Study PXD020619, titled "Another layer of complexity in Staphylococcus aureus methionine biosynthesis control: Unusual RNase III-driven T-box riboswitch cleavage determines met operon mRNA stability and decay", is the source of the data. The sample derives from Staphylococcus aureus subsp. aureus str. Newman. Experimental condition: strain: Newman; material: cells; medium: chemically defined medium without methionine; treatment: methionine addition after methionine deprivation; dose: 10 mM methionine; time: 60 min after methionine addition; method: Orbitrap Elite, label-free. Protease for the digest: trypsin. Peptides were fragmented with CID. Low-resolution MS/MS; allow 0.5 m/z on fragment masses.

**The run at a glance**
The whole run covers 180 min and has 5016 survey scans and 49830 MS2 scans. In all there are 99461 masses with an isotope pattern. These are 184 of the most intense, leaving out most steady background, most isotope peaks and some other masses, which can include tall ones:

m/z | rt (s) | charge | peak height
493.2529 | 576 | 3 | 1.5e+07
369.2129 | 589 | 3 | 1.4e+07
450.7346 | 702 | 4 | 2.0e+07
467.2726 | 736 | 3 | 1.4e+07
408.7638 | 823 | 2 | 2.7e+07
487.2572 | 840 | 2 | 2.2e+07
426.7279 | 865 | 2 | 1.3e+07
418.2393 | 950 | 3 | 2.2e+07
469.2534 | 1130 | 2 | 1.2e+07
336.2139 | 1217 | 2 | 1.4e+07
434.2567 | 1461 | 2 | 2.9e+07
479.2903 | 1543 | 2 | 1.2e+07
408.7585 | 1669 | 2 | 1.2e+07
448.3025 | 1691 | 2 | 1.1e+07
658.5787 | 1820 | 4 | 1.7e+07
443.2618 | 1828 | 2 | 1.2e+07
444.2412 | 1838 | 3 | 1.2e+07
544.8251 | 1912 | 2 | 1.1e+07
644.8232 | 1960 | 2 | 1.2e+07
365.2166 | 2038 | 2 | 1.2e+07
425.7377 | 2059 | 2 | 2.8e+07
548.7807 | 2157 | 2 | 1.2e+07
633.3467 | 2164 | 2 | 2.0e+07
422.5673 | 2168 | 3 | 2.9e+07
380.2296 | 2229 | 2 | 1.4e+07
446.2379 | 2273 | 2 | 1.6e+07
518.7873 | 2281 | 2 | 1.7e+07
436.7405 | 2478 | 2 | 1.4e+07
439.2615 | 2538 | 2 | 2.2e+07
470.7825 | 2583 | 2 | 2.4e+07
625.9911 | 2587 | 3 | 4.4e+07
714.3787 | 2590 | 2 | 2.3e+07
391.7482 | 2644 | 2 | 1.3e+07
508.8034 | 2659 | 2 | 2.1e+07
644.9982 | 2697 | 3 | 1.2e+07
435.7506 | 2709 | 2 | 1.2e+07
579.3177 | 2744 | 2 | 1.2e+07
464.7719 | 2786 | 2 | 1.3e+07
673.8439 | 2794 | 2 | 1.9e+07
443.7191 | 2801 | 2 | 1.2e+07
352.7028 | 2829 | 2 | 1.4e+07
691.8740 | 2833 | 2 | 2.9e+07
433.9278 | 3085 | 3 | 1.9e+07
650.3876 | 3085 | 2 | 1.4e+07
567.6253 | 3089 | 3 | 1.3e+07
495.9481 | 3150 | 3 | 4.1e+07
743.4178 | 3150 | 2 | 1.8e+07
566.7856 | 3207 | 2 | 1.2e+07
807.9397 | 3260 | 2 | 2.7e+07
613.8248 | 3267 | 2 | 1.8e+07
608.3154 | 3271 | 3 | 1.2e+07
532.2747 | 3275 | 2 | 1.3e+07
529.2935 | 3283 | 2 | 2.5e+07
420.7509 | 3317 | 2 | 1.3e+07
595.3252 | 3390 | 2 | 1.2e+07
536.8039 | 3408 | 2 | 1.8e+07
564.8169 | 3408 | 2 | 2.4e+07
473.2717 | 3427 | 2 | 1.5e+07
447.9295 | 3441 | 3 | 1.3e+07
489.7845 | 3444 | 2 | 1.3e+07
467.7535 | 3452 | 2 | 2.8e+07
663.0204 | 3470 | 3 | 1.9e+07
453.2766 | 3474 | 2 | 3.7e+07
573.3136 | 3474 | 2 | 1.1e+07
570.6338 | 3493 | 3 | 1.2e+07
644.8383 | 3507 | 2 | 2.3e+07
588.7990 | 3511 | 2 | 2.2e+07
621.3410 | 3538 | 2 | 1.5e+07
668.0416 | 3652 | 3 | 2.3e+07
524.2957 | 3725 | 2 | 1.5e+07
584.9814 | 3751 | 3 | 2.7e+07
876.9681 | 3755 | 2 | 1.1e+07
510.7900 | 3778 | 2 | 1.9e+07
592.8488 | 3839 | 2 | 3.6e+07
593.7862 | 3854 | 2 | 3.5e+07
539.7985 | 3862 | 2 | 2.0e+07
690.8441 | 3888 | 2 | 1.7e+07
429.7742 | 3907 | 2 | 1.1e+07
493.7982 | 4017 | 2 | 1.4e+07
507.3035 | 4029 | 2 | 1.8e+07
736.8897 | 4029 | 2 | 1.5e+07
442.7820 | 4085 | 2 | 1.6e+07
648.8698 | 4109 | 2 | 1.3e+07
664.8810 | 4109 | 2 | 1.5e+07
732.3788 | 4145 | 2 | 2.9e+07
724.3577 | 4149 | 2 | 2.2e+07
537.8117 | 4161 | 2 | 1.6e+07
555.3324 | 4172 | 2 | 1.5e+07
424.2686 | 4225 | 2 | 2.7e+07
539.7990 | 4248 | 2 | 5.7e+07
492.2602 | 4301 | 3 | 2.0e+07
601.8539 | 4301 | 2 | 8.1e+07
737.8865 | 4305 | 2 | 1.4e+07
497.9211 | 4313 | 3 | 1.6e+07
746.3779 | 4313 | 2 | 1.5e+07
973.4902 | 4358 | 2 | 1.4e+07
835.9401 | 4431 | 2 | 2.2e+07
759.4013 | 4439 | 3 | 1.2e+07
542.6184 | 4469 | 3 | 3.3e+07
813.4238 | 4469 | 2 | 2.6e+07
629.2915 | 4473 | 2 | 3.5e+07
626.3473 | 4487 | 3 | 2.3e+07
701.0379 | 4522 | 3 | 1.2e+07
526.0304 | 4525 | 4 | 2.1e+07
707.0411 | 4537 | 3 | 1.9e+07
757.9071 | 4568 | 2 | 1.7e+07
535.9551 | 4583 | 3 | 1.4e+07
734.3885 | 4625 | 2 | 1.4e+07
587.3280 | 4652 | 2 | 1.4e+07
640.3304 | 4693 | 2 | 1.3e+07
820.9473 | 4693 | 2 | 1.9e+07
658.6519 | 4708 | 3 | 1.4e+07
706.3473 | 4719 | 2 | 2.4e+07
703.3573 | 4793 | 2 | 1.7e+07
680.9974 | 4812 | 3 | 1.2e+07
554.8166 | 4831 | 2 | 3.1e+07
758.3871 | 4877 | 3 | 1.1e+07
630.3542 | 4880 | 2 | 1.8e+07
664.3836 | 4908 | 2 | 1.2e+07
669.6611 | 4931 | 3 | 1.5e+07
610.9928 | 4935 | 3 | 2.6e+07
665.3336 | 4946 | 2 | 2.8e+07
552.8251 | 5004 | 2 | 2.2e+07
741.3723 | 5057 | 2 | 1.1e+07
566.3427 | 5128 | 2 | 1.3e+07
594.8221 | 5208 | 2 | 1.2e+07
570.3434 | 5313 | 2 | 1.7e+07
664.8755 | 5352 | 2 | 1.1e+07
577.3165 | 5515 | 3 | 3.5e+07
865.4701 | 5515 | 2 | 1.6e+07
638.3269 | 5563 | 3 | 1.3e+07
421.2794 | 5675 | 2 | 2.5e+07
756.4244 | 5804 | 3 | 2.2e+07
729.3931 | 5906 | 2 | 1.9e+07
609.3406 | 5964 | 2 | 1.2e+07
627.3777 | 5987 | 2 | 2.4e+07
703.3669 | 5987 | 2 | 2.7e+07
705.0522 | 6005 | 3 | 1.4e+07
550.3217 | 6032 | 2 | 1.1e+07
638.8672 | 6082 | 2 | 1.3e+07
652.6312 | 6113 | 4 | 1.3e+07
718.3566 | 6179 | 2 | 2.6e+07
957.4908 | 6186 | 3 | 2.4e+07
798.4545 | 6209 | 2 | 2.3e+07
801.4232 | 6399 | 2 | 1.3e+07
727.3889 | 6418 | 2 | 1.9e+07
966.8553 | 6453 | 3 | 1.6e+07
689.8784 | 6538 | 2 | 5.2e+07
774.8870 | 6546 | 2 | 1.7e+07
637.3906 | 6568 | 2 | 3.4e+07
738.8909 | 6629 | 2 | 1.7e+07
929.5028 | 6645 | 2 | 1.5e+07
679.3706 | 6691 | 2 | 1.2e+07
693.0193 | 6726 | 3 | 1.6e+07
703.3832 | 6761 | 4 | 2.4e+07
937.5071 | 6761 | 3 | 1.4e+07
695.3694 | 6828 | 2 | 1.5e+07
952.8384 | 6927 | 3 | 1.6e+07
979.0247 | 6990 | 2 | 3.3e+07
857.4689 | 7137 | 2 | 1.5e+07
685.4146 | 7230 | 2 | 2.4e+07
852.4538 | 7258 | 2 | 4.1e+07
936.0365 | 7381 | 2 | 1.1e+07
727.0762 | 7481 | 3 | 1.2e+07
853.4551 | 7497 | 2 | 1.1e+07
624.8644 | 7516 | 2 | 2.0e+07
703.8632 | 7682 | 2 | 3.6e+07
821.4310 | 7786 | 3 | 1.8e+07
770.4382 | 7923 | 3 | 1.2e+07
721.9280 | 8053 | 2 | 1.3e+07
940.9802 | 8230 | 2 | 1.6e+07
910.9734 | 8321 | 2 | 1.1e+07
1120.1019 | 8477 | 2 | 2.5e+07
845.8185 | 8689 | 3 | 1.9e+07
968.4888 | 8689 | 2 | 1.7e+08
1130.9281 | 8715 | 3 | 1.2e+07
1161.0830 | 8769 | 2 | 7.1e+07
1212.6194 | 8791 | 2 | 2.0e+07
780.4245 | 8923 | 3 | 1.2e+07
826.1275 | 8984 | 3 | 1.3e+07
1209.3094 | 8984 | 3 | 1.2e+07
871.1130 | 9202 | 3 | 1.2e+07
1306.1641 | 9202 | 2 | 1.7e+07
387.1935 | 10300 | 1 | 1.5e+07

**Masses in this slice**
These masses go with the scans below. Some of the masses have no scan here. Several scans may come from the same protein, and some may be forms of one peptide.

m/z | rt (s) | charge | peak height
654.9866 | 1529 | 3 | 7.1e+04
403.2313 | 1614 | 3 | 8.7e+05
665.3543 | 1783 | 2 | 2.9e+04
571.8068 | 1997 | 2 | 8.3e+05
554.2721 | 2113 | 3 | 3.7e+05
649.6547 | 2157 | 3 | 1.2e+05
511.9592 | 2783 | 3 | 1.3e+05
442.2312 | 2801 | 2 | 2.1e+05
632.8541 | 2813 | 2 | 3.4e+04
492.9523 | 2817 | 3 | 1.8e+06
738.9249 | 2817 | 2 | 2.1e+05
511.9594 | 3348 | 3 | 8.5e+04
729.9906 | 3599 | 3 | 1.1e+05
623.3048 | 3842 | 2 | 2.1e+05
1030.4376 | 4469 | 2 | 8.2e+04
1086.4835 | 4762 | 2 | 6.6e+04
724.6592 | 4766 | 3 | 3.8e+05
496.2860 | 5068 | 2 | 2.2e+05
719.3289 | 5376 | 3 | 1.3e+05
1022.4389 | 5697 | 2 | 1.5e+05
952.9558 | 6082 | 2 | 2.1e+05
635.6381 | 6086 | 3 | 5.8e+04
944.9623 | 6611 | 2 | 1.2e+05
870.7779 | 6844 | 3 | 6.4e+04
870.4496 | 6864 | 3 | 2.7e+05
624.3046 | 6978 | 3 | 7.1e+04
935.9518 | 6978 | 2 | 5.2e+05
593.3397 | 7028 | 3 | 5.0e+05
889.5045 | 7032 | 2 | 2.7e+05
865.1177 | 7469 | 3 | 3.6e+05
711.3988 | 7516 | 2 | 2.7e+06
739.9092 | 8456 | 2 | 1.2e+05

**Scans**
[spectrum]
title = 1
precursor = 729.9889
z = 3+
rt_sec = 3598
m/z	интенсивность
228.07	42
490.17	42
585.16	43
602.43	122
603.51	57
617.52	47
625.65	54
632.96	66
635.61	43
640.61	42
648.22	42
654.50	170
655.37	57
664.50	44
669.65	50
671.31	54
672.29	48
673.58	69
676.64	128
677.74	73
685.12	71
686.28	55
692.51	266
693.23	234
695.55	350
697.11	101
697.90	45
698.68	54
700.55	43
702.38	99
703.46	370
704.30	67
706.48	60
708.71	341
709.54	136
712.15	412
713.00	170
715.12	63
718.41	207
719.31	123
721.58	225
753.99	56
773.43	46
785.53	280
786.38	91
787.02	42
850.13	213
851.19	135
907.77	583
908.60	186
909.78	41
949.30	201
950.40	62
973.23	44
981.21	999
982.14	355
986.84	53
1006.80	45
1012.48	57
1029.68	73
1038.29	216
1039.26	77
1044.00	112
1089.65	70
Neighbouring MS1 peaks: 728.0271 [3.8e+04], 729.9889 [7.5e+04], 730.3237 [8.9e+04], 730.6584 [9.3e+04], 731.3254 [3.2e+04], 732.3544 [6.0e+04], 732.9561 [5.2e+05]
Candidates, best first:
- LNM[Oxidation]DEFAM[Oxidation]GGSTETSYFKK, 0.99
From: Glutamyl-tRNA(Gln) amidotransferase subunit A (gatA, A6QIC8)
Matched peaks: 773.43 y6+, 676.64 y12++, 712.15 y13++, 785.53 y14++, 850.13 y15++, 907.77 y16++, 981.21 y17++, 1038.29 y18++, 692.51 y18+++, 228.07 b2+, 490.17 b4+, 708.71 b13++, 654.50 y17+++ or y5-H2O+

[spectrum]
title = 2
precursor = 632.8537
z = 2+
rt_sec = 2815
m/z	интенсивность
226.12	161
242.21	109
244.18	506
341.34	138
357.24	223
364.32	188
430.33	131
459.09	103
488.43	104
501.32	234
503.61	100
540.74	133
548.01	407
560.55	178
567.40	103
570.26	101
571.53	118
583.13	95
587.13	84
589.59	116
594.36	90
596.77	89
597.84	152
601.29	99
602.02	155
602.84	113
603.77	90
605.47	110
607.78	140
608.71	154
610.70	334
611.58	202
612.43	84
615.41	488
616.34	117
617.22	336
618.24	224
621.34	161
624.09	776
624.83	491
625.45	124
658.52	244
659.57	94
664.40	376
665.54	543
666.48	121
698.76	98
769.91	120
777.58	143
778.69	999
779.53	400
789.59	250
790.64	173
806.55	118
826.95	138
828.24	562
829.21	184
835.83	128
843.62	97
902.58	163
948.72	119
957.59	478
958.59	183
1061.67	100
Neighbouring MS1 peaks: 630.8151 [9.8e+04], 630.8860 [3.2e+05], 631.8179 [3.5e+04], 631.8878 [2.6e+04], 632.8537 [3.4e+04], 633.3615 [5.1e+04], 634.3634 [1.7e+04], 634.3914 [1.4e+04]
Candidates, best first:
- [Carbamidomethyl]-LHNENAVLIGK, 0.80
- LH[Carbamidomethyl]NENAVLIGK, 0.05
Too few site-determining ions to place the modification firmly.
From: Glutamyl-tRNA(Gln) amidotransferase subunit A (gatA, A6QIC8)
Matched peaks (first sequence): 430.33 y4+, 843.62 y8+, 957.59 y9+, 548.01 y10++, 665.54 b5+, 1061.67 b9+, 624.09 precursor-H2O++, 624.83 precursor-NH3++, 666.48 b5+ isotope, 958.59 y9+ isotope

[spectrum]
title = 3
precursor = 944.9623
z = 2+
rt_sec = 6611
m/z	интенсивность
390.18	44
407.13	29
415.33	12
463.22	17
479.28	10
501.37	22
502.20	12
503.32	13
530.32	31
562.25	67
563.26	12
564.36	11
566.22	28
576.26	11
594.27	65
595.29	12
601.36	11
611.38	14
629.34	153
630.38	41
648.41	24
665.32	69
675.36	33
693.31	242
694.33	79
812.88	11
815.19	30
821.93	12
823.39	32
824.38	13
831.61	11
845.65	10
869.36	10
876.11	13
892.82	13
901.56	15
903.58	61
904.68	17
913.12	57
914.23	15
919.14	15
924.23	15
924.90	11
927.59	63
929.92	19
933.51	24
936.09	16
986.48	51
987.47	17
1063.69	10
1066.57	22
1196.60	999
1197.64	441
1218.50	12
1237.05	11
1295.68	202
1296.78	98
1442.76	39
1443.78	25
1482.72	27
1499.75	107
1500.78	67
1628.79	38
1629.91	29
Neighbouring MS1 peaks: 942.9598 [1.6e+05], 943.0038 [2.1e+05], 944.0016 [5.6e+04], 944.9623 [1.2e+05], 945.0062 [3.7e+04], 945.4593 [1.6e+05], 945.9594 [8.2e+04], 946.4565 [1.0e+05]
Candidates, best first:
- M[Oxidation]LEGFVPIYESTVMEK, 0.90
From: Glutamyl-tRNA(Gln) amidotransferase subunit A (gatA, A6QIC8)
Matched peaks: 407.13 y3+, 694.33 y6+, 823.39 y7+, 986.48 y8+, 1196.60 y10+, 1295.68 y11+, 648.41 y11++, 1442.76 y12+, 1499.75 y13+, 1628.79 y14+, 815.19 y14++, 594.27 b5+, 693.31 b6+, 903.58 b8+, 1066.57 b9+, 675.36 b6-H2O+, 566.22 a5+, 665.32 a6+, 595.29 b5+ isotope, 824.38 y7+ isotope, 904.68 b8+ isotope, 987.47 y8+ isotope, 1197.64 y10+ isotope, 1296.78 y11+ isotope, 1443.78 y12+ isotope, 1500.78 y13+ isotope, 1629.91 y14+ isotope

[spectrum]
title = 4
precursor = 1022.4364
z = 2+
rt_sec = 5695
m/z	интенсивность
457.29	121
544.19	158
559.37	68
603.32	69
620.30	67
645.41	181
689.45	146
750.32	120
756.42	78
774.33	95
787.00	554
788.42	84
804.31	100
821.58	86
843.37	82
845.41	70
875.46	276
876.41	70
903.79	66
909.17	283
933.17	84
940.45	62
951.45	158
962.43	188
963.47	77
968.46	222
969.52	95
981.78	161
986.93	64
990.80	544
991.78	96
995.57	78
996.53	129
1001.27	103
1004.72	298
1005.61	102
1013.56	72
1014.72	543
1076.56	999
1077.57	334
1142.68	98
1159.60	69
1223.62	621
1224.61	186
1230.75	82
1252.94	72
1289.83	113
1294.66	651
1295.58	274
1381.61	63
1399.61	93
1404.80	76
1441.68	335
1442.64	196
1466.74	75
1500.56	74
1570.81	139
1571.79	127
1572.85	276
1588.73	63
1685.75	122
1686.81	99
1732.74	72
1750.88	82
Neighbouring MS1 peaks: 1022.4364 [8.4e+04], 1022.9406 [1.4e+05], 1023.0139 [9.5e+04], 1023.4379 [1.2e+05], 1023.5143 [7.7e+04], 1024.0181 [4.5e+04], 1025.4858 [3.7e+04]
Candidates, best first:
- LNMDEFAM[Oxidation]GGSTETSYFK, 0.99
From: Glutamyl-tRNA(Gln) amidotransferase subunit A (gatA, A6QIC8)
Matched peaks: 457.29 y3+, 645.41 y5+, 774.33 y6+, 875.46 y7+, 962.43 y8+, 1076.56 y10+, 1223.62 y11+, 1294.66 y12+, 1441.68 y13+, 1570.81 y14+, 1685.75 y15+, 843.37 y15++, 909.17 y16++, 603.32 b5+, 750.32 b6+, 821.58 b7+, 968.46 b8+, 1399.61 b13+, 1500.56 b14+, 1750.88 b16+, 756.42 y6-H2O+, 804.31 b7-NH3+, 951.45 b8-NH3+, 1381.61 b13-H2O+, 1732.74 b16-H2O+, 940.45 a8+, 1013.56 precursor-H2O++, 876.41 y7+ isotope, 963.47 y8+ isotope, 969.52 b8+ isotope, 1077.57 y10+ isotope, 1224.61 y11+ isotope, 1295.58 y12+ isotope, 1442.64 y13+ isotope, 1571.79 y14+ isotope, 1686.81 y15+ isotope

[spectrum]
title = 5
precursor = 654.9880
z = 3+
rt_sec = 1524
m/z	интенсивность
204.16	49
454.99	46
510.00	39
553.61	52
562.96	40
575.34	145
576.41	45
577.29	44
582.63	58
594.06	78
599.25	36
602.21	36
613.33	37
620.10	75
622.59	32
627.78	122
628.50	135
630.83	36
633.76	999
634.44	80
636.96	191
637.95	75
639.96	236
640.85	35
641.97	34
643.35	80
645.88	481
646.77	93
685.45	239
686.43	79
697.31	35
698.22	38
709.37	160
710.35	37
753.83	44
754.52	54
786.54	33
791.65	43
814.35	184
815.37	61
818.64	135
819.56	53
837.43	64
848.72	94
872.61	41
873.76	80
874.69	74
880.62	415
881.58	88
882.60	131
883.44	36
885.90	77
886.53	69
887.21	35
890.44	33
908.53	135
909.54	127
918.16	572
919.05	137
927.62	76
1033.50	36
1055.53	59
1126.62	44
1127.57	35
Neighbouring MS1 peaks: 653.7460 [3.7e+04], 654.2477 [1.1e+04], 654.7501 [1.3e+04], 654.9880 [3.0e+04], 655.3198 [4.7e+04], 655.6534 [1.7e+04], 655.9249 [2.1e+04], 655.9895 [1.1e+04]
Candidates, best first:
- KAQELDELQAKDQM[Oxidation]DGK, 0.99
From: Glutamyl-tRNA(Gln) amidotransferase subunit A (gatA, A6QIC8)
Matched peaks: 204.16 y2+, 709.37 y6+, 837.43 y7+, 908.53 y8+, 454.99 y8++, 575.34 y10++, 639.96 y11++, 697.31 y12++, 818.64 y14++, 882.60 y15++, 918.16 y16++, 927.62 b8+, 1055.53 b9+, 1126.62 b10+, 627.78 b11++, 880.62 b15++, 890.44 y8-H2O+, 685.45 b6+ or b12++, 710.35 y6+ isotope, 1127.57 b10+ isotope

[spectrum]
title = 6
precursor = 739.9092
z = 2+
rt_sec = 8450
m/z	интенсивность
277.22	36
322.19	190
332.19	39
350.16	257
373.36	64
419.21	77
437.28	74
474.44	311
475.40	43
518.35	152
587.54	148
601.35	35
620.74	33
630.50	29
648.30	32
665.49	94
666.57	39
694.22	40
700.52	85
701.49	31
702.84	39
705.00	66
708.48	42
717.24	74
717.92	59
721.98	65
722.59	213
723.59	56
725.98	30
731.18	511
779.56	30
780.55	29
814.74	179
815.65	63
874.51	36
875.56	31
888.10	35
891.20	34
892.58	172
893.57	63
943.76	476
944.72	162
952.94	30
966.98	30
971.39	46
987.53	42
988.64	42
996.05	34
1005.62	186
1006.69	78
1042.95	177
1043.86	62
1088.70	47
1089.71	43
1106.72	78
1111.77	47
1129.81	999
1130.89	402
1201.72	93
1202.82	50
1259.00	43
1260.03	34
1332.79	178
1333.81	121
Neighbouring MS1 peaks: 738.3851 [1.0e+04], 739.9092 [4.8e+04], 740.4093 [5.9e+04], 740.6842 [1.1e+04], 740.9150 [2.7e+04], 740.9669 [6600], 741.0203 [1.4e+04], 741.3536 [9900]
Candidates, best first:
- [Carbamidomethyl]-YESVENLLTLIK, 0.65
- YE[Carbamidomethyl]SVENLLTLIK, 0.15
Too few site-determining ions to place the modification firmly.
From: Glutamyl-tRNA(Gln) amidotransferase subunit A (gatA, A6QIC8), if the peptide is right
Matched peaks (first sequence): 373.36 y3+, 474.44 y4+, 587.54 y5+, 700.52 y6+, 814.74 y7+, 943.76 y8+, 1042.95 y9+, 1129.81 y10+, 1259.00 y11+, 350.16 b2+, 437.28 b3+, 665.49 b5+, 779.56 b6+, 892.58 b7+, 1005.62 b8+, 1106.72 b9+, 1332.79 b11+, 1111.77 y10-H2O+, 332.19 b2-H2O+, 419.21 b3-H2O+, 518.35 b4-H2O+, 874.51 b7-H2O+, 987.53 b8-H2O+, 988.64 b8-NH3+, 1088.70 b9-H2O+, 1201.72 b10-H2O+, 322.19 a2+, 731.18 precursor-H2O++, 475.40 y4+ isotope, 666.57 b5+ isotope, 701.49 y6+ isotope, 815.65 y7+ isotope, 893.57 b7+ isotope, 944.72 y8+ isotope, 1006.69 b8+ isotope, 1043.86 y9+ isotope, 1130.89 y10+ isotope, 1260.03 y11+ isotope, 1333.81 b11+ isotope

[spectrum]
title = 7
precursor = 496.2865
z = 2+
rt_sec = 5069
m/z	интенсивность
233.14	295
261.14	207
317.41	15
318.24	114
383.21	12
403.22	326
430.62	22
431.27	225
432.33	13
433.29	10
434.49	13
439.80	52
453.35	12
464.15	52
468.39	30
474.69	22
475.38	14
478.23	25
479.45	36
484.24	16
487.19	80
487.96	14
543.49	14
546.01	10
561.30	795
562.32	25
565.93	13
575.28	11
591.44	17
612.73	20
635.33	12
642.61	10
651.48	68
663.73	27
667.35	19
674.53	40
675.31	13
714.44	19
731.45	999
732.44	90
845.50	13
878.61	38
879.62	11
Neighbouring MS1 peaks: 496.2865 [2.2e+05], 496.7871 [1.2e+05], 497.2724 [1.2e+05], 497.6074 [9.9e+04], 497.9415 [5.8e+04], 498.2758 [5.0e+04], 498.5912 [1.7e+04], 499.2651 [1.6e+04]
Candidates, best first:
- LFGIPM[Oxidation]GIK, 0.99
From: Glutamyl-tRNA(Gln) amidotransferase subunit A (gatA, A6QIC8)
Matched peaks: 464.15 y4+, 561.30 y5+, 674.53 y6+, 731.45 y7+, 878.61 y8+, 439.80 y8++, 261.14 b2+, 318.24 b3+, 431.27 b4+, 732.44 b7+, 487.19 precursor-H2O++, 432.33 b4+ isotope, 562.32 y5+ isotope, 879.62 y8+ isotope

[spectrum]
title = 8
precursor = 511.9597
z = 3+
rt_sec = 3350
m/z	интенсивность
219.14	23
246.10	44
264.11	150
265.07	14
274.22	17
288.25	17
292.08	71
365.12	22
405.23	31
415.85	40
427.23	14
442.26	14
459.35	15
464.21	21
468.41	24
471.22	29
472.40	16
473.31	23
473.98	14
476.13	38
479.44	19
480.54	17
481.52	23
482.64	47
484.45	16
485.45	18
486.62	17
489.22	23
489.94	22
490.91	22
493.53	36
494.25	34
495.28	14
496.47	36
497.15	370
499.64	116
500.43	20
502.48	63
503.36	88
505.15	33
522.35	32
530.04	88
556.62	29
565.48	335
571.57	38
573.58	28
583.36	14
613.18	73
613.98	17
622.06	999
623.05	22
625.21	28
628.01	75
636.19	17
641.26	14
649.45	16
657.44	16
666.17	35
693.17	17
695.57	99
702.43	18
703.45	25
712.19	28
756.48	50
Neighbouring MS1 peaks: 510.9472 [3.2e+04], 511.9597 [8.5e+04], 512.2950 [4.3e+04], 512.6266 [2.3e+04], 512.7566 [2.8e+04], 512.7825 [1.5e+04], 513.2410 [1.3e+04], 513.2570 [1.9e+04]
Candidates, best first:
- [Carbamidomethyl]-SFLALDKENAIKK, 0.85
From: Glutamyl-tRNA(Gln) amidotransferase subunit A (gatA, A6QIC8)
Matched peaks: 415.85 y7++, 530.04 y9++, 565.48 y10++, 622.06 y11++, 695.57 y12++, 292.08 b2+, 405.23 b3+, 476.13 b4+, 264.11 a2+

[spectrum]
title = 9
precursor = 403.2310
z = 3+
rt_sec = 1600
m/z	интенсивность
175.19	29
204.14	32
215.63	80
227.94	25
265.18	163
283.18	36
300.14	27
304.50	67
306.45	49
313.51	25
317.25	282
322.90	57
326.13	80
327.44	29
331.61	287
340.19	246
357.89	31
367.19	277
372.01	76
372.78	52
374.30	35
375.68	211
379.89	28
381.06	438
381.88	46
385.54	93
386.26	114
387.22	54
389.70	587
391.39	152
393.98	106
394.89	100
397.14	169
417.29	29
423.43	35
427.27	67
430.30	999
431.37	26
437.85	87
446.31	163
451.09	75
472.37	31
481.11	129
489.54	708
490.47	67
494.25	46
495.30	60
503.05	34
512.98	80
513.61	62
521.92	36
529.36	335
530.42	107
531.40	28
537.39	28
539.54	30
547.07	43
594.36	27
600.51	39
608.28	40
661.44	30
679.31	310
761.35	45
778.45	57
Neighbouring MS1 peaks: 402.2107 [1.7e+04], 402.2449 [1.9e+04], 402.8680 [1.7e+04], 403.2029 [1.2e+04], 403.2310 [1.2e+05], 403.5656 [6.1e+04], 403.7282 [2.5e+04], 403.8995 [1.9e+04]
Candidates, best first:
- LHNENAVLIGK, 0.99
From: Glutamyl-tRNA(Gln) amidotransferase subunit A (gatA, A6QIC8)
Matched peaks: 204.14 y2+, 317.25 y3+, 430.30 y4+, 529.36 y5+, 265.18 y5++, 600.51 y6+, 357.89 y7++, 494.25 b4+, 608.28 b5+, 679.31 b6+, 340.19 b6++, 778.45 b7+, 389.70 b7++, 446.31 b8++, 331.61 b6-NH3++ or b6-H2O++, 431.37 y4+ isotope, 530.42 y5+ isotope

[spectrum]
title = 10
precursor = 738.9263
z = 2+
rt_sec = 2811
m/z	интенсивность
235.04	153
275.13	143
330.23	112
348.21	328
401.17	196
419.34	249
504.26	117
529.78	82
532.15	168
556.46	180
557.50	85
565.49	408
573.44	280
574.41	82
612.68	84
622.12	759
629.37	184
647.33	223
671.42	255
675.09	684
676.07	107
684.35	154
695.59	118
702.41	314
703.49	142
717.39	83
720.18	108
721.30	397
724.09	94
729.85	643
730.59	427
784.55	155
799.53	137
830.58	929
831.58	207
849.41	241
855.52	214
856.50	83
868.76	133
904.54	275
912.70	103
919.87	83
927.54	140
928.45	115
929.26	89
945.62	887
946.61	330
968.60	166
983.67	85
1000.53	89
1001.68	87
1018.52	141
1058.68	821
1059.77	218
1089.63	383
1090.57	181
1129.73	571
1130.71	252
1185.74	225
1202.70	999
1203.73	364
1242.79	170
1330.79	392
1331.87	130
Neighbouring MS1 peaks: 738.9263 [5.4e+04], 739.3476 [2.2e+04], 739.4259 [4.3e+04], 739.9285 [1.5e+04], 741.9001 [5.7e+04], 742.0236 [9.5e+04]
Compared with scan 8, this peptide measures about 57.02 Da lighter. Recurring here: that scan's y9++, y10++, y11++ and y12++. Moved by the same mass: that scan's b2+ to 235.04, b3+ to 348.21, b4+ to 419.34.
Candidates, best first:
- SFLALDKENAIKK, 0.99
From: Glutamyl-tRNA(Gln) amidotransferase subunit A (gatA, A6QIC8)
Matched peaks: 275.13 y2+, 573.44 y5+, 702.41 y6+, 830.58 y7+, 945.62 y8+, 1058.68 y9+, 529.78 y9++, 1129.73 y10+, 565.49 y10++, 1242.79 y11+, 622.12 y11++, 695.59 y12++, 235.04 b2+, 348.21 b3+, 419.34 b4+, 647.33 b6+, 904.54 b8+, 1018.52 b9+, 1089.63 b10+, 1202.70 b11+, 1330.79 b12+, 927.54 y8-H2O+, 330.23 b3-H2O+, 629.37 b6-H2O+, 1000.53 b9-H2O+, 1185.74 b11-NH3+, 556.46 y5-NH3+ or y10-H2O++, 729.85 precursor-H2O++, 574.41 y5+ isotope, 703.49 y6+ isotope, 831.58 y7+ isotope, 946.61 y8+ isotope, 1059.77 y9+ isotope, 1090.57 b10+ isotope, 1130.71 y10+ isotope, 1203.73 b11+ isotope, 1331.87 b12+ isotope

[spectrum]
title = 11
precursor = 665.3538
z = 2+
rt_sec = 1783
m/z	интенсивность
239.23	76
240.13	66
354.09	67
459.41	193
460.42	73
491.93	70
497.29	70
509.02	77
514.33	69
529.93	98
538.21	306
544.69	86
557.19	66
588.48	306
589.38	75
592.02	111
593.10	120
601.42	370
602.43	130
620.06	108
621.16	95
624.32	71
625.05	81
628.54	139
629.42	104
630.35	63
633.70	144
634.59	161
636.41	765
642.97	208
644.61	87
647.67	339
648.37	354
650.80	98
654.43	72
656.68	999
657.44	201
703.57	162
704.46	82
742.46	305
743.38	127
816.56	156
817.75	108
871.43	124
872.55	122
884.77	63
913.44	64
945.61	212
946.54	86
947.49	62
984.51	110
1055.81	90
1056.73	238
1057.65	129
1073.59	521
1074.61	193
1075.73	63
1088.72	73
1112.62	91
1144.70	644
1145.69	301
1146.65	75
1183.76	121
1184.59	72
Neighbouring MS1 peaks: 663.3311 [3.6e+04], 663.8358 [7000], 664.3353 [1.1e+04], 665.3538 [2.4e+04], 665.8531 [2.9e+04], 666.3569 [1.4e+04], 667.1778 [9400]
Candidates, best first:
- [Carbamidomethyl]-KAQELDELQAK, 0.45
- K[Carbamidomethyl]AQELDELQAK, 0.25
Too few site-determining ions to place the modification firmly.
From: Glutamyl-tRNA(Gln) amidotransferase subunit A (gatA, A6QIC8), if the peptide is right
Matched peaks (first sequence): 459.41 y4+, 588.48 y5+, 703.57 y6+, 816.56 y7+, 945.61 y8+, 1073.59 y9+, 1144.70 y10+, 514.33 b4+, 742.46 b6+, 871.43 b7+, 984.51 b8+, 1112.62 b9+, 1183.76 b10+, 239.23 b2-H2O+, 497.29 b4-NH3+, 656.68 precursor-H2O++, 460.42 y4+ isotope, 589.38 y5+ isotope, 704.46 y6+ isotope, 743.38 b6+ isotope, 946.54 y8+ isotope, 1074.61 y9+ isotope, 1145.69 y10+ isotope, 1184.59 b10+ isotope

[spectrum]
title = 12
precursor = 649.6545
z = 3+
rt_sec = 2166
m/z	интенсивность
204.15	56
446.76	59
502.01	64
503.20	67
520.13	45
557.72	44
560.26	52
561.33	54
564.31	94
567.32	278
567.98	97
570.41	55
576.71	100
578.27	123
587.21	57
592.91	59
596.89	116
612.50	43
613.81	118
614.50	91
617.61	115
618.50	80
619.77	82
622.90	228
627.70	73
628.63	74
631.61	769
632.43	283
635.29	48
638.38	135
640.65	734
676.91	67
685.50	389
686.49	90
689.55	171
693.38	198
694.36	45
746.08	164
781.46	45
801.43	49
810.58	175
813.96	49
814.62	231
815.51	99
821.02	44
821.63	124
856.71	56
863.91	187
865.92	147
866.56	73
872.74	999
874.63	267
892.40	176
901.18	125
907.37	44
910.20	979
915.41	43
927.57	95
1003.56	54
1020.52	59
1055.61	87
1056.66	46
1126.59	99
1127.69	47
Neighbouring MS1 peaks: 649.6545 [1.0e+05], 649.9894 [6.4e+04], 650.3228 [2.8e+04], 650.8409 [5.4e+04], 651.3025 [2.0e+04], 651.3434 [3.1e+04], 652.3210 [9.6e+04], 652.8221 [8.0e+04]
Compared with scan 5, the neutral mass is about 16.00 Da lighter. Recurring here: scan 5's b8+, b9+, b10+ and y2+. Shifted by that mass, divided by the ion's charge: that scan's b15++ to 872.74, y6+ to 693.38, y7+ to 821.63, y8++ to 446.76, y10++ to 567.32.
Candidates, best first:
- KAQELDELQAKDQMDGK, 0.99
From: Glutamyl-tRNA(Gln) amidotransferase subunit A (gatA, A6QIC8)
Matched peaks: 204.15 y2+, 578.27 y5+, 693.38 y6+, 821.63 y7+, 446.76 y8++, 1020.52 y9+, 567.32 y10++, 631.61 y11++, 689.55 y12++, 746.08 y13++, 810.58 y14++, 874.63 y15++, 910.20 y16++, 570.41 b5+, 814.62 b7+, 927.57 b8+, 1055.61 b9+, 1126.59 b10+, 872.74 b15++, 560.26 y5-H2O+, 561.33 y5-NH3+, 1003.56 y9-NH3+, 622.90 y11-H2O++, 685.50 b6+ or b12++, 901.18 b16++ or y16-H2O++, 694.36 y6+ isotope, 815.51 b7+ isotope, 1056.66 b9+ isotope, 1127.69 b10+ isotope

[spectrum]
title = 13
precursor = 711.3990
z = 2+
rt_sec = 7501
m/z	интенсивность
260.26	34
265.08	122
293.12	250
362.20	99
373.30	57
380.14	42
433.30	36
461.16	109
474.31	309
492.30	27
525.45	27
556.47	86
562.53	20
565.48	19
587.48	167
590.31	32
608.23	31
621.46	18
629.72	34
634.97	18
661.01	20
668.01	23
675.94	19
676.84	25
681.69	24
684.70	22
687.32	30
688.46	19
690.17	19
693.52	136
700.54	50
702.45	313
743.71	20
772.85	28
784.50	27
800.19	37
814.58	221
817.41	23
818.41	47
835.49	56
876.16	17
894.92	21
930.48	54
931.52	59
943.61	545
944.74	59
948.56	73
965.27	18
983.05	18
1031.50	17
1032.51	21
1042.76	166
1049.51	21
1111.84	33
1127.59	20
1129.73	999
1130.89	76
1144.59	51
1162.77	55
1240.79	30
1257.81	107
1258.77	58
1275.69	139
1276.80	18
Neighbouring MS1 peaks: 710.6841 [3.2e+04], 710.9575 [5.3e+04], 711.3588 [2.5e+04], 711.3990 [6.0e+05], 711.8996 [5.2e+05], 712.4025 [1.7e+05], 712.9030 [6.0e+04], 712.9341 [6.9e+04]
Candidates, best first:
- YESVENLLTLIK, 0.99
From: Glutamyl-tRNA(Gln) amidotransferase subunit A (gatA, A6QIC8)
Matched peaks: 260.26 y2+, 373.30 y3+, 474.31 y4+, 587.48 y5+, 700.54 y6+, 814.58 y7+, 943.61 y8+, 1042.76 y9+, 1129.73 y10+, 293.12 b2+, 380.14 b3+, 608.23 b5+, 835.49 b7+, 948.56 b8+, 1049.51 b9+, 1162.77 b10+, 1275.69 b11+, 1111.84 y10-H2O+, 556.47 y10-H2O++, 1240.79 y11-H2O+, 362.20 b3-H2O+, 461.16 b4-H2O+, 590.31 b5-H2O+, 817.41 b7-H2O+, 818.41 b7-NH3+, 930.48 b8-H2O+, 931.52 b8-NH3+, 1031.50 b9-H2O+, 1032.51 b9-NH3+, 1144.59 b10-H2O+, 1257.81 b11-H2O+, 265.08 a2+, 702.45 precursor-H2O++, 944.74 y8+ isotope, 1130.89 y10+ isotope, 1276.80 b11+ isotope

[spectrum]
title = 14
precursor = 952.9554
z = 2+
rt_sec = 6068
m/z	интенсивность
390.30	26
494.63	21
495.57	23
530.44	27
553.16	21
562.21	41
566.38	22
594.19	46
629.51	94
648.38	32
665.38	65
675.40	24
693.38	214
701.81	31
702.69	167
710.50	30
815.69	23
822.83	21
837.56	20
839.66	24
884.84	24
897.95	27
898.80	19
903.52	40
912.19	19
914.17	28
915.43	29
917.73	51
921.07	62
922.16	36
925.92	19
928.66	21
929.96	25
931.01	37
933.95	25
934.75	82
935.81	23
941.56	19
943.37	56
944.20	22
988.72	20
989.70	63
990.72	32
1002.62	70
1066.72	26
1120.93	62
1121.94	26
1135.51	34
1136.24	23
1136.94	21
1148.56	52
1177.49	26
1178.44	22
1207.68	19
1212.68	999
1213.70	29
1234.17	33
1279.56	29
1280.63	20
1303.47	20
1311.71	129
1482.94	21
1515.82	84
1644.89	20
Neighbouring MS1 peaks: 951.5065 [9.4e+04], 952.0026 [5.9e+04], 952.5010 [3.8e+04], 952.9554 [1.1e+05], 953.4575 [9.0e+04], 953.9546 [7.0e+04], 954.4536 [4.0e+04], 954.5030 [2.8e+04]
Relative to scan 3, this peptide measures about 15.99 Da heavier. Shared peaks include scan 3's b5+, b6+, b8+ and b9+. Shifted by that mass: scan 3's y6+ to 710.50, y8+ to 1002.62, y10+ to 1212.68, y11+ to 1311.71, y13+ to 1515.82.
Candidates, best first:
- M[Oxidation]LEGFVPIYESTVM[Oxidation]EK, 0.99
From: Glutamyl-tRNA(Gln) amidotransferase subunit A (gatA, A6QIC8)
Matched peaks: 710.50 y6+, 1002.62 y8+, 1212.68 y10+, 1311.71 y11+, 1515.82 y13+, 1644.89 y14+, 390.30 b3+, 594.19 b5+, 693.38 b6+, 903.52 b8+, 1066.72 b9+, 675.40 b6-H2O+, 566.38 a5+, 665.38 a6+, 1213.70 y10+ isotope

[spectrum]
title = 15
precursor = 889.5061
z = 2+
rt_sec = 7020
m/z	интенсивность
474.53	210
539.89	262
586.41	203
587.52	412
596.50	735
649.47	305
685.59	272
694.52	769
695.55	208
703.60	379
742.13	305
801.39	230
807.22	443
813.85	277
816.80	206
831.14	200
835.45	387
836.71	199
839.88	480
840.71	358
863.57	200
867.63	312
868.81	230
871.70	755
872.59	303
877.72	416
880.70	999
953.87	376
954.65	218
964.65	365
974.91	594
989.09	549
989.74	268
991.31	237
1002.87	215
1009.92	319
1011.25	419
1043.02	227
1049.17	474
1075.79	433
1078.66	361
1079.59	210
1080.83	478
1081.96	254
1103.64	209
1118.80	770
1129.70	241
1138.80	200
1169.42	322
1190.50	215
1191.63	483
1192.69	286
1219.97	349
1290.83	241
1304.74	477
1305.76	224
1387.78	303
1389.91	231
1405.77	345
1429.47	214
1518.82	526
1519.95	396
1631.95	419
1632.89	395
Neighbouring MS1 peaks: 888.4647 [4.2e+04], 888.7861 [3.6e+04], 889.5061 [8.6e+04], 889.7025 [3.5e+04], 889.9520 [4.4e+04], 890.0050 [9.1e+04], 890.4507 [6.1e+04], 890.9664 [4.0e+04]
Relative to scan 13, the neutral mass is about 356.21 Da heavier. Recurring here: that scan's y5+ and y10+. Shifted by that mass: that scan's b2+ to 649.47 (b5+ here), b5+ to 964.65 (b8+ here), b7+ to 1191.63 (b10+ here), b8+ to 1304.74 (b11+ here), b9+ to 1405.77 (b12+ here).
Candidates, best first:
- SIRYESVENLLTLIK, 0.99
From: Glutamyl-tRNA(Gln) amidotransferase subunit A (gatA, A6QIC8)
Matched peaks: 587.52 y5+, 1129.70 y10+, 649.47 b5+, 835.45 b7+, 964.65 b8+, 1078.66 b9+, 539.89 b9++, 1191.63 b10+, 596.50 b10++, 1304.74 b11+, 1405.77 b12+, 703.60 b12++, 1518.82 b13+, 1631.95 b14+, 1387.78 b12-H2O+, 880.70 precursor-H2O++, 1079.59 b9+ isotope, 1192.69 b10+ isotope, 1305.76 b11+ isotope, 1519.95 b13+ isotope, 1632.89 b14+ isotope

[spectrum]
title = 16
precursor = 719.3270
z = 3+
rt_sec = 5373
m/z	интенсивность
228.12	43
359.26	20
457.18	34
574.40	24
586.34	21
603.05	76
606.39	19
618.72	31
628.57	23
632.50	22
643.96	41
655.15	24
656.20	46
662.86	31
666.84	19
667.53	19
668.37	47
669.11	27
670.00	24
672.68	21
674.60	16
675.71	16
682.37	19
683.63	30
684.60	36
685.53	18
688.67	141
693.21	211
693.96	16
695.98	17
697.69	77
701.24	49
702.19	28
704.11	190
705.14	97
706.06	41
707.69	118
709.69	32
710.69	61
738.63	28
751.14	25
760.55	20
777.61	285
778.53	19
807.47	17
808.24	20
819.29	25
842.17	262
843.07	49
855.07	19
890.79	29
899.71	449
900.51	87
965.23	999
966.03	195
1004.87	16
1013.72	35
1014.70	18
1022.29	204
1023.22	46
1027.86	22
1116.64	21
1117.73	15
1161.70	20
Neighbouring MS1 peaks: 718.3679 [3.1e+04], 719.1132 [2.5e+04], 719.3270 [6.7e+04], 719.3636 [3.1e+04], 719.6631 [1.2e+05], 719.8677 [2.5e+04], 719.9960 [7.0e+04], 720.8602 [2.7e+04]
Compared with scan 1, the neutral mass is about 31.99 Da lighter. The peaks in common include that scan's b2+. Moved by the same mass, divided by the ion's charge: scan 1's y17++ to 965.23, y18++ to 1022.29.
Candidates, best first:
- LNMDEFAMGGSTETSYFKK, 0.99
From: Glutamyl-tRNA(Gln) amidotransferase subunit A (gatA, A6QIC8)
Matched peaks: 574.40 y10++, 668.37 y12++, 704.11 y13++, 842.17 y15++, 899.71 y16++, 965.23 y17++, 1022.29 y18++, 228.12 b2+, 457.18 b4-NH3+, 777.61 y14++ or b15-H2O++

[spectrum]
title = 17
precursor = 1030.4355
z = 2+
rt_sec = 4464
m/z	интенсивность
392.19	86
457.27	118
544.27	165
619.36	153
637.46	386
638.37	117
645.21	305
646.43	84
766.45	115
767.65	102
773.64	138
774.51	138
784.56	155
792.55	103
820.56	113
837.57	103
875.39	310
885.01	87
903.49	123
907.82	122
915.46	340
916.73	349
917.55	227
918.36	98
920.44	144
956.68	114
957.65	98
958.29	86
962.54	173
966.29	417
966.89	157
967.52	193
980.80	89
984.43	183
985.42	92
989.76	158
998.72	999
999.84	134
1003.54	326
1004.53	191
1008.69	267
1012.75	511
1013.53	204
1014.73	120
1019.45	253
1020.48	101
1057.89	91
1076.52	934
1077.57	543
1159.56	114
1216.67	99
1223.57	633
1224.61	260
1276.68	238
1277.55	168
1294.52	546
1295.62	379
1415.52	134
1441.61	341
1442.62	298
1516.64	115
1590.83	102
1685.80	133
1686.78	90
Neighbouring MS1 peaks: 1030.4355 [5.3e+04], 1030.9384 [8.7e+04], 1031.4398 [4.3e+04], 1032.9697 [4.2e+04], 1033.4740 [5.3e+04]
Relative to scan 4, this peptide measures about 16.00 Da heavier. The peaks in common include scan 4's y5+, y7+, y8+, y10+, y11+, y12+, y13+ and y15+. Shifted by that mass, divided by the ion's charge: that scan's b5+ to 619.36, b8+ to 984.43, b13+ to 1415.52, b14+ to 1516.64, y16++ to 916.73.
Candidates, best first:
- LNM[Oxidation]DEFAM[Oxidation]GGSTETSYFK, 0.99
From: Glutamyl-tRNA(Gln) amidotransferase subunit A (gatA, A6QIC8)
Matched peaks: 457.27 y3+, 544.27 y4+, 645.21 y5+, 875.39 y7+, 962.54 y8+, 1019.45 y9+, 1076.52 y10+, 1223.57 y11+, 1294.52 y12+, 1441.61 y13+, 1685.80 y15+, 916.73 y16++, 619.36 b5+, 984.43 b8+, 1415.52 b13+, 1516.64 b14+, 966.29 b8-H2O+, 985.42 b8+ isotope, 1020.48 y9+ isotope, 1077.57 y10+ isotope, 1224.61 y11+ isotope, 1295.62 y12+ isotope, 1442.62 y13+ isotope, 1686.78 y15+ isotope

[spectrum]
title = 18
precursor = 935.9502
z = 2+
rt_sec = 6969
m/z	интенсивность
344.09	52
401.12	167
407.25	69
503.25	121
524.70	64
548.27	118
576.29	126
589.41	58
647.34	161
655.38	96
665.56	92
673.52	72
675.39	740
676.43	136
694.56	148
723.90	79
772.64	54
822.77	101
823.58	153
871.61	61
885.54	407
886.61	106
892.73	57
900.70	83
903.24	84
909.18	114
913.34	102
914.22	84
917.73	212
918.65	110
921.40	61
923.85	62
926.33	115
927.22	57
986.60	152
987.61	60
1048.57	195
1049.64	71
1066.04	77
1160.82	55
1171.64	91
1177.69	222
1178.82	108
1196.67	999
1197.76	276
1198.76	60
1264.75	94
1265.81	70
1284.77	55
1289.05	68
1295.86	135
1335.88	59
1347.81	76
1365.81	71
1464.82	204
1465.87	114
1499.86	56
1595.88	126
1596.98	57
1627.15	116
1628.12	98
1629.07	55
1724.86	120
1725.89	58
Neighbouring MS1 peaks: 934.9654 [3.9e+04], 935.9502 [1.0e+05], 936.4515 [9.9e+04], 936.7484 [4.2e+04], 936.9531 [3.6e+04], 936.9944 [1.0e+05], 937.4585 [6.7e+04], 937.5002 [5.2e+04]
Relative to scan 3, this peptide measures about 18.02 Da lighter. Shared peaks include that scan's y3+, y6+, y7+, y8+, y10+, y11+ and y13+. Shifted by that mass: that scan's b5+ to 576.29, b6+ to 675.39, b8+ to 885.54, b9+ to 1048.57.
Candidates, best first:
- M[Oxidation]LE[Dehydrated]GFVPIYESTVMEK, 0.85
From: Glutamyl-tRNA(Gln) amidotransferase subunit A (gatA, A6QIC8)
Matched peaks: 407.25 y3+, 694.56 y6+, 823.58 y7+, 986.60 y8+, 1196.67 y10+, 1295.86 y11+, 1499.86 y13+, 576.29 b5+, 675.39 b6+, 772.64 b7+, 885.54 b8+, 1048.57 b9+, 1177.69 b10+, 1264.75 b11+, 1365.81 b12+, 1464.82 b13+, 1595.88 b14+, 1724.86 b15+, 589.41 y5-H2O+, 1347.81 b12-H2O+, 548.27 a5+, 647.34 a6+, 886.61 b8+ isotope, 987.61 y8+ isotope, 1049.64 b9+ isotope, 1178.82 b10+ isotope, 1197.76 y10+ isotope, 1265.81 b11+ isotope, 1465.87 b13+ isotope, 1596.98 b14+ isotope, 1725.89 b15+ isotope

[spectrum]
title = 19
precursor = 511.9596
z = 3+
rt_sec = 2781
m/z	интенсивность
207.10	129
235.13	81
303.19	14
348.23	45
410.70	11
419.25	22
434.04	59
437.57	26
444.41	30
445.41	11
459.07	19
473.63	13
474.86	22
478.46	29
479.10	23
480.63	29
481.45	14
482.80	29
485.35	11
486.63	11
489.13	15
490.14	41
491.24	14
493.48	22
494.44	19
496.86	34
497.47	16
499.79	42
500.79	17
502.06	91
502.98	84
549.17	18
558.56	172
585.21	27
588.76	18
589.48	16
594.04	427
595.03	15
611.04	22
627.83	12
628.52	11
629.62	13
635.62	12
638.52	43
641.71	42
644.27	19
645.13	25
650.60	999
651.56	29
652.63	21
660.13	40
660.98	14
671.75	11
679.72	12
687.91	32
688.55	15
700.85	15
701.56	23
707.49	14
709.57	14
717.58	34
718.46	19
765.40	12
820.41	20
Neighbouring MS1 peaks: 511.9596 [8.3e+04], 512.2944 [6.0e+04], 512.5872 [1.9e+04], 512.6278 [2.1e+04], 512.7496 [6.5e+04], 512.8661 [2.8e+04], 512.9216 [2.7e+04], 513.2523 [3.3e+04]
Candidates, best first:
- SFLALDKENAIK[Carbamidomethyl]K, 0.30
- SFLALDK[Carbamidomethyl]ENAIKK, 0.30
- SFLALDKE[Carbamidomethyl]NAIKK, 0.10
Too few site-determining ions to place the modification firmly.
From: Glutamyl-tRNA(Gln) amidotransferase subunit A (gatA, A6QIC8), if the peptide is right
Matched peaks (first sequence): 502.06 y8++, 558.56 y9++, 594.04 y10++, 650.60 y11++, 235.13 b2+, 348.23 b3+, 419.25 b4+, 207.10 a2+

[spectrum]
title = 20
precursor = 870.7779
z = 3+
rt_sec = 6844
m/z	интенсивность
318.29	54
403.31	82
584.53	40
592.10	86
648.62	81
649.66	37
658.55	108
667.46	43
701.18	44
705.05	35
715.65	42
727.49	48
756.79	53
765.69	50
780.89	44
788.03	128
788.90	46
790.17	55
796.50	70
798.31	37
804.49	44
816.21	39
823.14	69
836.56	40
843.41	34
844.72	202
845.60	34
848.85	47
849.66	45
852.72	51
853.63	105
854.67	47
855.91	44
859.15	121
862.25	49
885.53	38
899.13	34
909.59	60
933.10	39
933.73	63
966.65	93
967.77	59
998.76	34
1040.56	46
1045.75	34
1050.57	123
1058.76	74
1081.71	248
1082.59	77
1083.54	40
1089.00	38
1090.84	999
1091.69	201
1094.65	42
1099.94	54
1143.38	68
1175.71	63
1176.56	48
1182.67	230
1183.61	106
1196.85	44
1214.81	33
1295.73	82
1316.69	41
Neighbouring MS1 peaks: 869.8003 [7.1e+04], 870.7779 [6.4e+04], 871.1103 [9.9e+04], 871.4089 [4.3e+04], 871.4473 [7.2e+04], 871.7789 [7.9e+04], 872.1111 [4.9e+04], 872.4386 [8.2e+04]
Candidates, best first:
- LFGIPM[Oxidation]GIKDNIITN[Deamidated]GLETTC[Carbamidomethyl]ASK, 0.90
- LFGIP[Oxidation]MGIKDNIITN[Deamidated]GLETTC[Carbamidomethyl]ASK, 0.05
Too few site-determining ions to place the modification firmly.
From: Glutamyl-tRNA(Gln) amidotransferase subunit A (gatA, A6QIC8)
Matched peaks (first sequence): 667.46 y6+, 796.50 y7+, 909.59 y8+, 966.65 y9+, 1182.67 y11+, 592.10 y11++, 1295.73 y12+, 648.62 y12++, 705.05 y13++, 1090.84 y20++, 1175.71 y22++, 318.29 b3+, 658.55 b12++, 765.69 b14++, 823.14 b15++, 403.31 a4+, 1081.71 y10+ or y20-H2O++, 967.77 y9+ isotope, 1183.61 y11+ isotope

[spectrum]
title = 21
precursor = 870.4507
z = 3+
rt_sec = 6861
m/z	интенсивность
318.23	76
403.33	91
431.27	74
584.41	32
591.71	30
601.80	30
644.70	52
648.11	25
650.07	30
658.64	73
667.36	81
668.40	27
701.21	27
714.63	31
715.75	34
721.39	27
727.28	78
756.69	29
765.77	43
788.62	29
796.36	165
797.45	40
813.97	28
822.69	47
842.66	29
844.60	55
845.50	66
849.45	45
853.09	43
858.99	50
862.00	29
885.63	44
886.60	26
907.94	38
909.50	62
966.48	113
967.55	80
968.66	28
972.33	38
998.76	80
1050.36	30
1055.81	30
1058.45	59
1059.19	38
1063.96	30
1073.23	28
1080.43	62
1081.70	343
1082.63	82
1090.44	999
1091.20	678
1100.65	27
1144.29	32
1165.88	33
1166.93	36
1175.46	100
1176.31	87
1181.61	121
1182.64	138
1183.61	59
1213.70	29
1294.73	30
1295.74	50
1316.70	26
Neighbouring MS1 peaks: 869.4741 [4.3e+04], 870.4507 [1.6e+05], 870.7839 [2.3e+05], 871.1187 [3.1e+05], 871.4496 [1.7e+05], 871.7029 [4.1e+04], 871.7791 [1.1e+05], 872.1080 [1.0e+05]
Compared with scan 20, the neutral mass is about 0.98 Da lighter. Recurring here: scan 20's b3+, y6+, y7+, y8+, y9+, y20++ and y22++.
Candidates, best first:
- LFGIPM[Oxidation]GIKDNIITNGLETTC[Carbamidomethyl]ASK, 0.99
From: Glutamyl-tRNA(Gln) amidotransferase subunit A (gatA, A6QIC8)
Matched peaks: 667.36 y6+, 796.36 y7+, 909.50 y8+, 966.48 y9+, 1181.61 y11+, 1294.73 y12+, 1090.44 y20++, 1175.46 y22++, 318.23 b3+, 431.27 b4+, 845.50 b8+, 601.80 b11++, 1073.23 b20++, 403.33 a4+, 668.40 y6+ isotope, 797.45 y7+ isotope, 967.55 y9+ isotope

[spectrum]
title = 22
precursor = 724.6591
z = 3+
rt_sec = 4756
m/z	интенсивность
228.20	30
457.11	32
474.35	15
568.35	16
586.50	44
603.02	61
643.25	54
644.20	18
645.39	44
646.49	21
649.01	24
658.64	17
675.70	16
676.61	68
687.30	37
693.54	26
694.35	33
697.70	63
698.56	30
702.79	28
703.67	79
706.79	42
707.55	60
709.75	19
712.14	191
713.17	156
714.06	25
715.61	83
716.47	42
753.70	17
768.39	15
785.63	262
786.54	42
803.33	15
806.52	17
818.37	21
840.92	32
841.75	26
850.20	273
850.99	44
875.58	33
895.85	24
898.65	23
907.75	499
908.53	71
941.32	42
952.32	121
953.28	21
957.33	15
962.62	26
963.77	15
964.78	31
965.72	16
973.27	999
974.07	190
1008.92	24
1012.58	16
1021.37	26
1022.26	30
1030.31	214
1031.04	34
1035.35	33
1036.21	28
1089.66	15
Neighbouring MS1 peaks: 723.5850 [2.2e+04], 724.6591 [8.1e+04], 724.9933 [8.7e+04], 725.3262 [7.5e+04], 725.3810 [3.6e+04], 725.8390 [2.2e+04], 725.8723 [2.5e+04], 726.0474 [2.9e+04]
Relative to scan 1, this peptide measures about 15.99 Da lighter. Recurring here: scan 1's b2+, y12++, y13++, y15++ and y16++. Shifted by that mass, divided by the ion's charge: that scan's y17++ to 973.27, y18++ to 1030.31.
Candidates, best first:
- LNMDEFAM[Oxidation]GGSTETSYFKK, 0.90
From: Glutamyl-tRNA(Gln) amidotransferase subunit A (gatA, A6QIC8)
Matched peaks: 676.61 y12++, 712.14 y13++, 850.20 y15++, 907.75 y16++, 973.27 y17++, 1030.31 y18++, 228.20 b2+, 785.63 y14++ or b15-H2O++

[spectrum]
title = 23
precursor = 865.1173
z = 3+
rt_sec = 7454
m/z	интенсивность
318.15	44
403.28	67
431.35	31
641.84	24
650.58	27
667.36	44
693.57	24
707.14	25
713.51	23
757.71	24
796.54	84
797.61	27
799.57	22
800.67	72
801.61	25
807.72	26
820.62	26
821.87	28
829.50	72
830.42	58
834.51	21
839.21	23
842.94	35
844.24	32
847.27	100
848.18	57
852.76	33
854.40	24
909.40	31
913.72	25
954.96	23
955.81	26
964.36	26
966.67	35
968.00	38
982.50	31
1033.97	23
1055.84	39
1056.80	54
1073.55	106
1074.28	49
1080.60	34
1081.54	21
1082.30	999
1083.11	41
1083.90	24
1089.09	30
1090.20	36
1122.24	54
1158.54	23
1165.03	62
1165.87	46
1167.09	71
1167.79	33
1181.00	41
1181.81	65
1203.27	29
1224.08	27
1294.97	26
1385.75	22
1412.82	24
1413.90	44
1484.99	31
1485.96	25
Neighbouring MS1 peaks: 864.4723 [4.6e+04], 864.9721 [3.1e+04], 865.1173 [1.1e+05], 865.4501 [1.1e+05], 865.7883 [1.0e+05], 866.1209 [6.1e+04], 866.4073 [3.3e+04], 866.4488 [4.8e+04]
Relative to scan 21, the neutral mass is about 16.00 Da lighter. The peaks in common include scan 21's b3+, b4+, y6+, y7+, y8+, y9+ and y11+. Moved by the same mass, divided by the ion's charge: scan 21's b8+ to 829.50, y20++ to 1082.30.
Candidates, best first:
- LFGIPMGIKDNIITNGLETTC[Carbamidomethyl]ASK, 0.99
From: Glutamyl-tRNA(Gln) amidotransferase subunit A (gatA, A6QIC8)
Matched peaks: 667.36 y6+, 796.54 y7+, 909.40 y8+, 966.67 y9+, 1080.60 y10+, 1181.81 y11+, 1082.30 y20++, 318.15 b3+, 431.35 b4+, 829.50 b8+, 1412.82 b13+, 707.14 b13++, 757.71 b14++, 964.36 b18++, 797.61 y7+ isotope, 1081.54 y10+ isotope

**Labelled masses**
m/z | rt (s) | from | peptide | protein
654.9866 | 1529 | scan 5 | KAQELDELQAKDQM[Oxidation]DGK | gatA
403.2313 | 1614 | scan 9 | LHNENAVLIGK | gatA
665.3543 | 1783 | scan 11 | [Carbamidomethyl]-KAQELDELQAK (only a guess) | gatA, if the peptide is right
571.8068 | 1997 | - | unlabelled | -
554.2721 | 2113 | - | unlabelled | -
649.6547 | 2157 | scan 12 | KAQELDELQAKDQMDGK | gatA
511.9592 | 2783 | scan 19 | SFLALDKENAIK[Carbamidomethyl]K (only a guess) | gatA, if the peptide is right
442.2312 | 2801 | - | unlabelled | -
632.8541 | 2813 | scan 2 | [Carbamidomethyl]-LHNENAVLIGK (site uncertain) | gatA
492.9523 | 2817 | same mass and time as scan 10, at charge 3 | SFLALDKENAIKK | gatA
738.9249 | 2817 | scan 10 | SFLALDKENAIKK | gatA
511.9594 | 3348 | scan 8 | [Carbamidomethyl]-SFLALDKENAIKK | gatA
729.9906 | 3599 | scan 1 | LNM[Oxidation]DEFAM[Oxidation]GGSTETSYFKK | gatA
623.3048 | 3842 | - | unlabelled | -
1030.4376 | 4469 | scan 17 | LNM[Oxidation]DEFAM[Oxidation]GGSTETSYFK | gatA
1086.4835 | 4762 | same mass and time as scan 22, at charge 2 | LNMDEFAM[Oxidation]GGSTETSYFKK | gatA
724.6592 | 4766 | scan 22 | LNMDEFAM[Oxidation]GGSTETSYFKK | gatA
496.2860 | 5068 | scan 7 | LFGIPM[Oxidation]GIK | gatA
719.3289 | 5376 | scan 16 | LNMDEFAMGGSTETSYFKK | gatA
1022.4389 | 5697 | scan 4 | LNMDEFAM[Oxidation]GGSTETSYFK | gatA
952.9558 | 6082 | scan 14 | M[Oxidation]LEGFVPIYESTVM[Oxidation]EK | gatA
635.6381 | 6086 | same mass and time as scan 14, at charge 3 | M[Oxidation]LEGFVPIYESTVM[Oxidation]EK | gatA
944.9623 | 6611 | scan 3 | M[Oxidation]LEGFVPIYESTVMEK | gatA
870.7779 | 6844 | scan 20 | LFGIPM[Oxidation]GIKDNIITN[Deamidated]GLETTC[Carbamidomethyl]ASK (site uncertain) | gatA
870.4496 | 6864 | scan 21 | LFGIPM[Oxidation]GIKDNIITNGLETTC[Carbamidomethyl]ASK | gatA
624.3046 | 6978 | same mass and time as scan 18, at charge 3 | M[Oxidation]LE[Dehydrated]GFVPIYESTVMEK | gatA
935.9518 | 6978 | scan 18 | M[Oxidation]LE[Dehydrated]GFVPIYESTVMEK | gatA
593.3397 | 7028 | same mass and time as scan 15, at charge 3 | SIRYESVENLLTLIK | gatA
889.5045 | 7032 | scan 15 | SIRYESVENLLTLIK | gatA
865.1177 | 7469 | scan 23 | LFGIPMGIKDNIITNGLETTC[Carbamidomethyl]ASK | gatA
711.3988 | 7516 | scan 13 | YESVENLLTLIK | gatA
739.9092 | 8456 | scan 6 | [Carbamidomethyl]-YESVENLLTLIK (uncertain) | gatA, if the peptide is right

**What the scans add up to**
- Scans 1, 2, 3, 4, 5, 7, 8, 9, 10, 12, 13, 14, 15, 16, 17, 18, 20, 21, 22 and 23: 10 peptides of Glutamyl-tRNA(Gln) amidotransferase subunit A (gatA, A6QIC8). These scans cover residues 2-16 and 42-140 of its 485 residues. Scans 6, 11 and 19 may belong here too.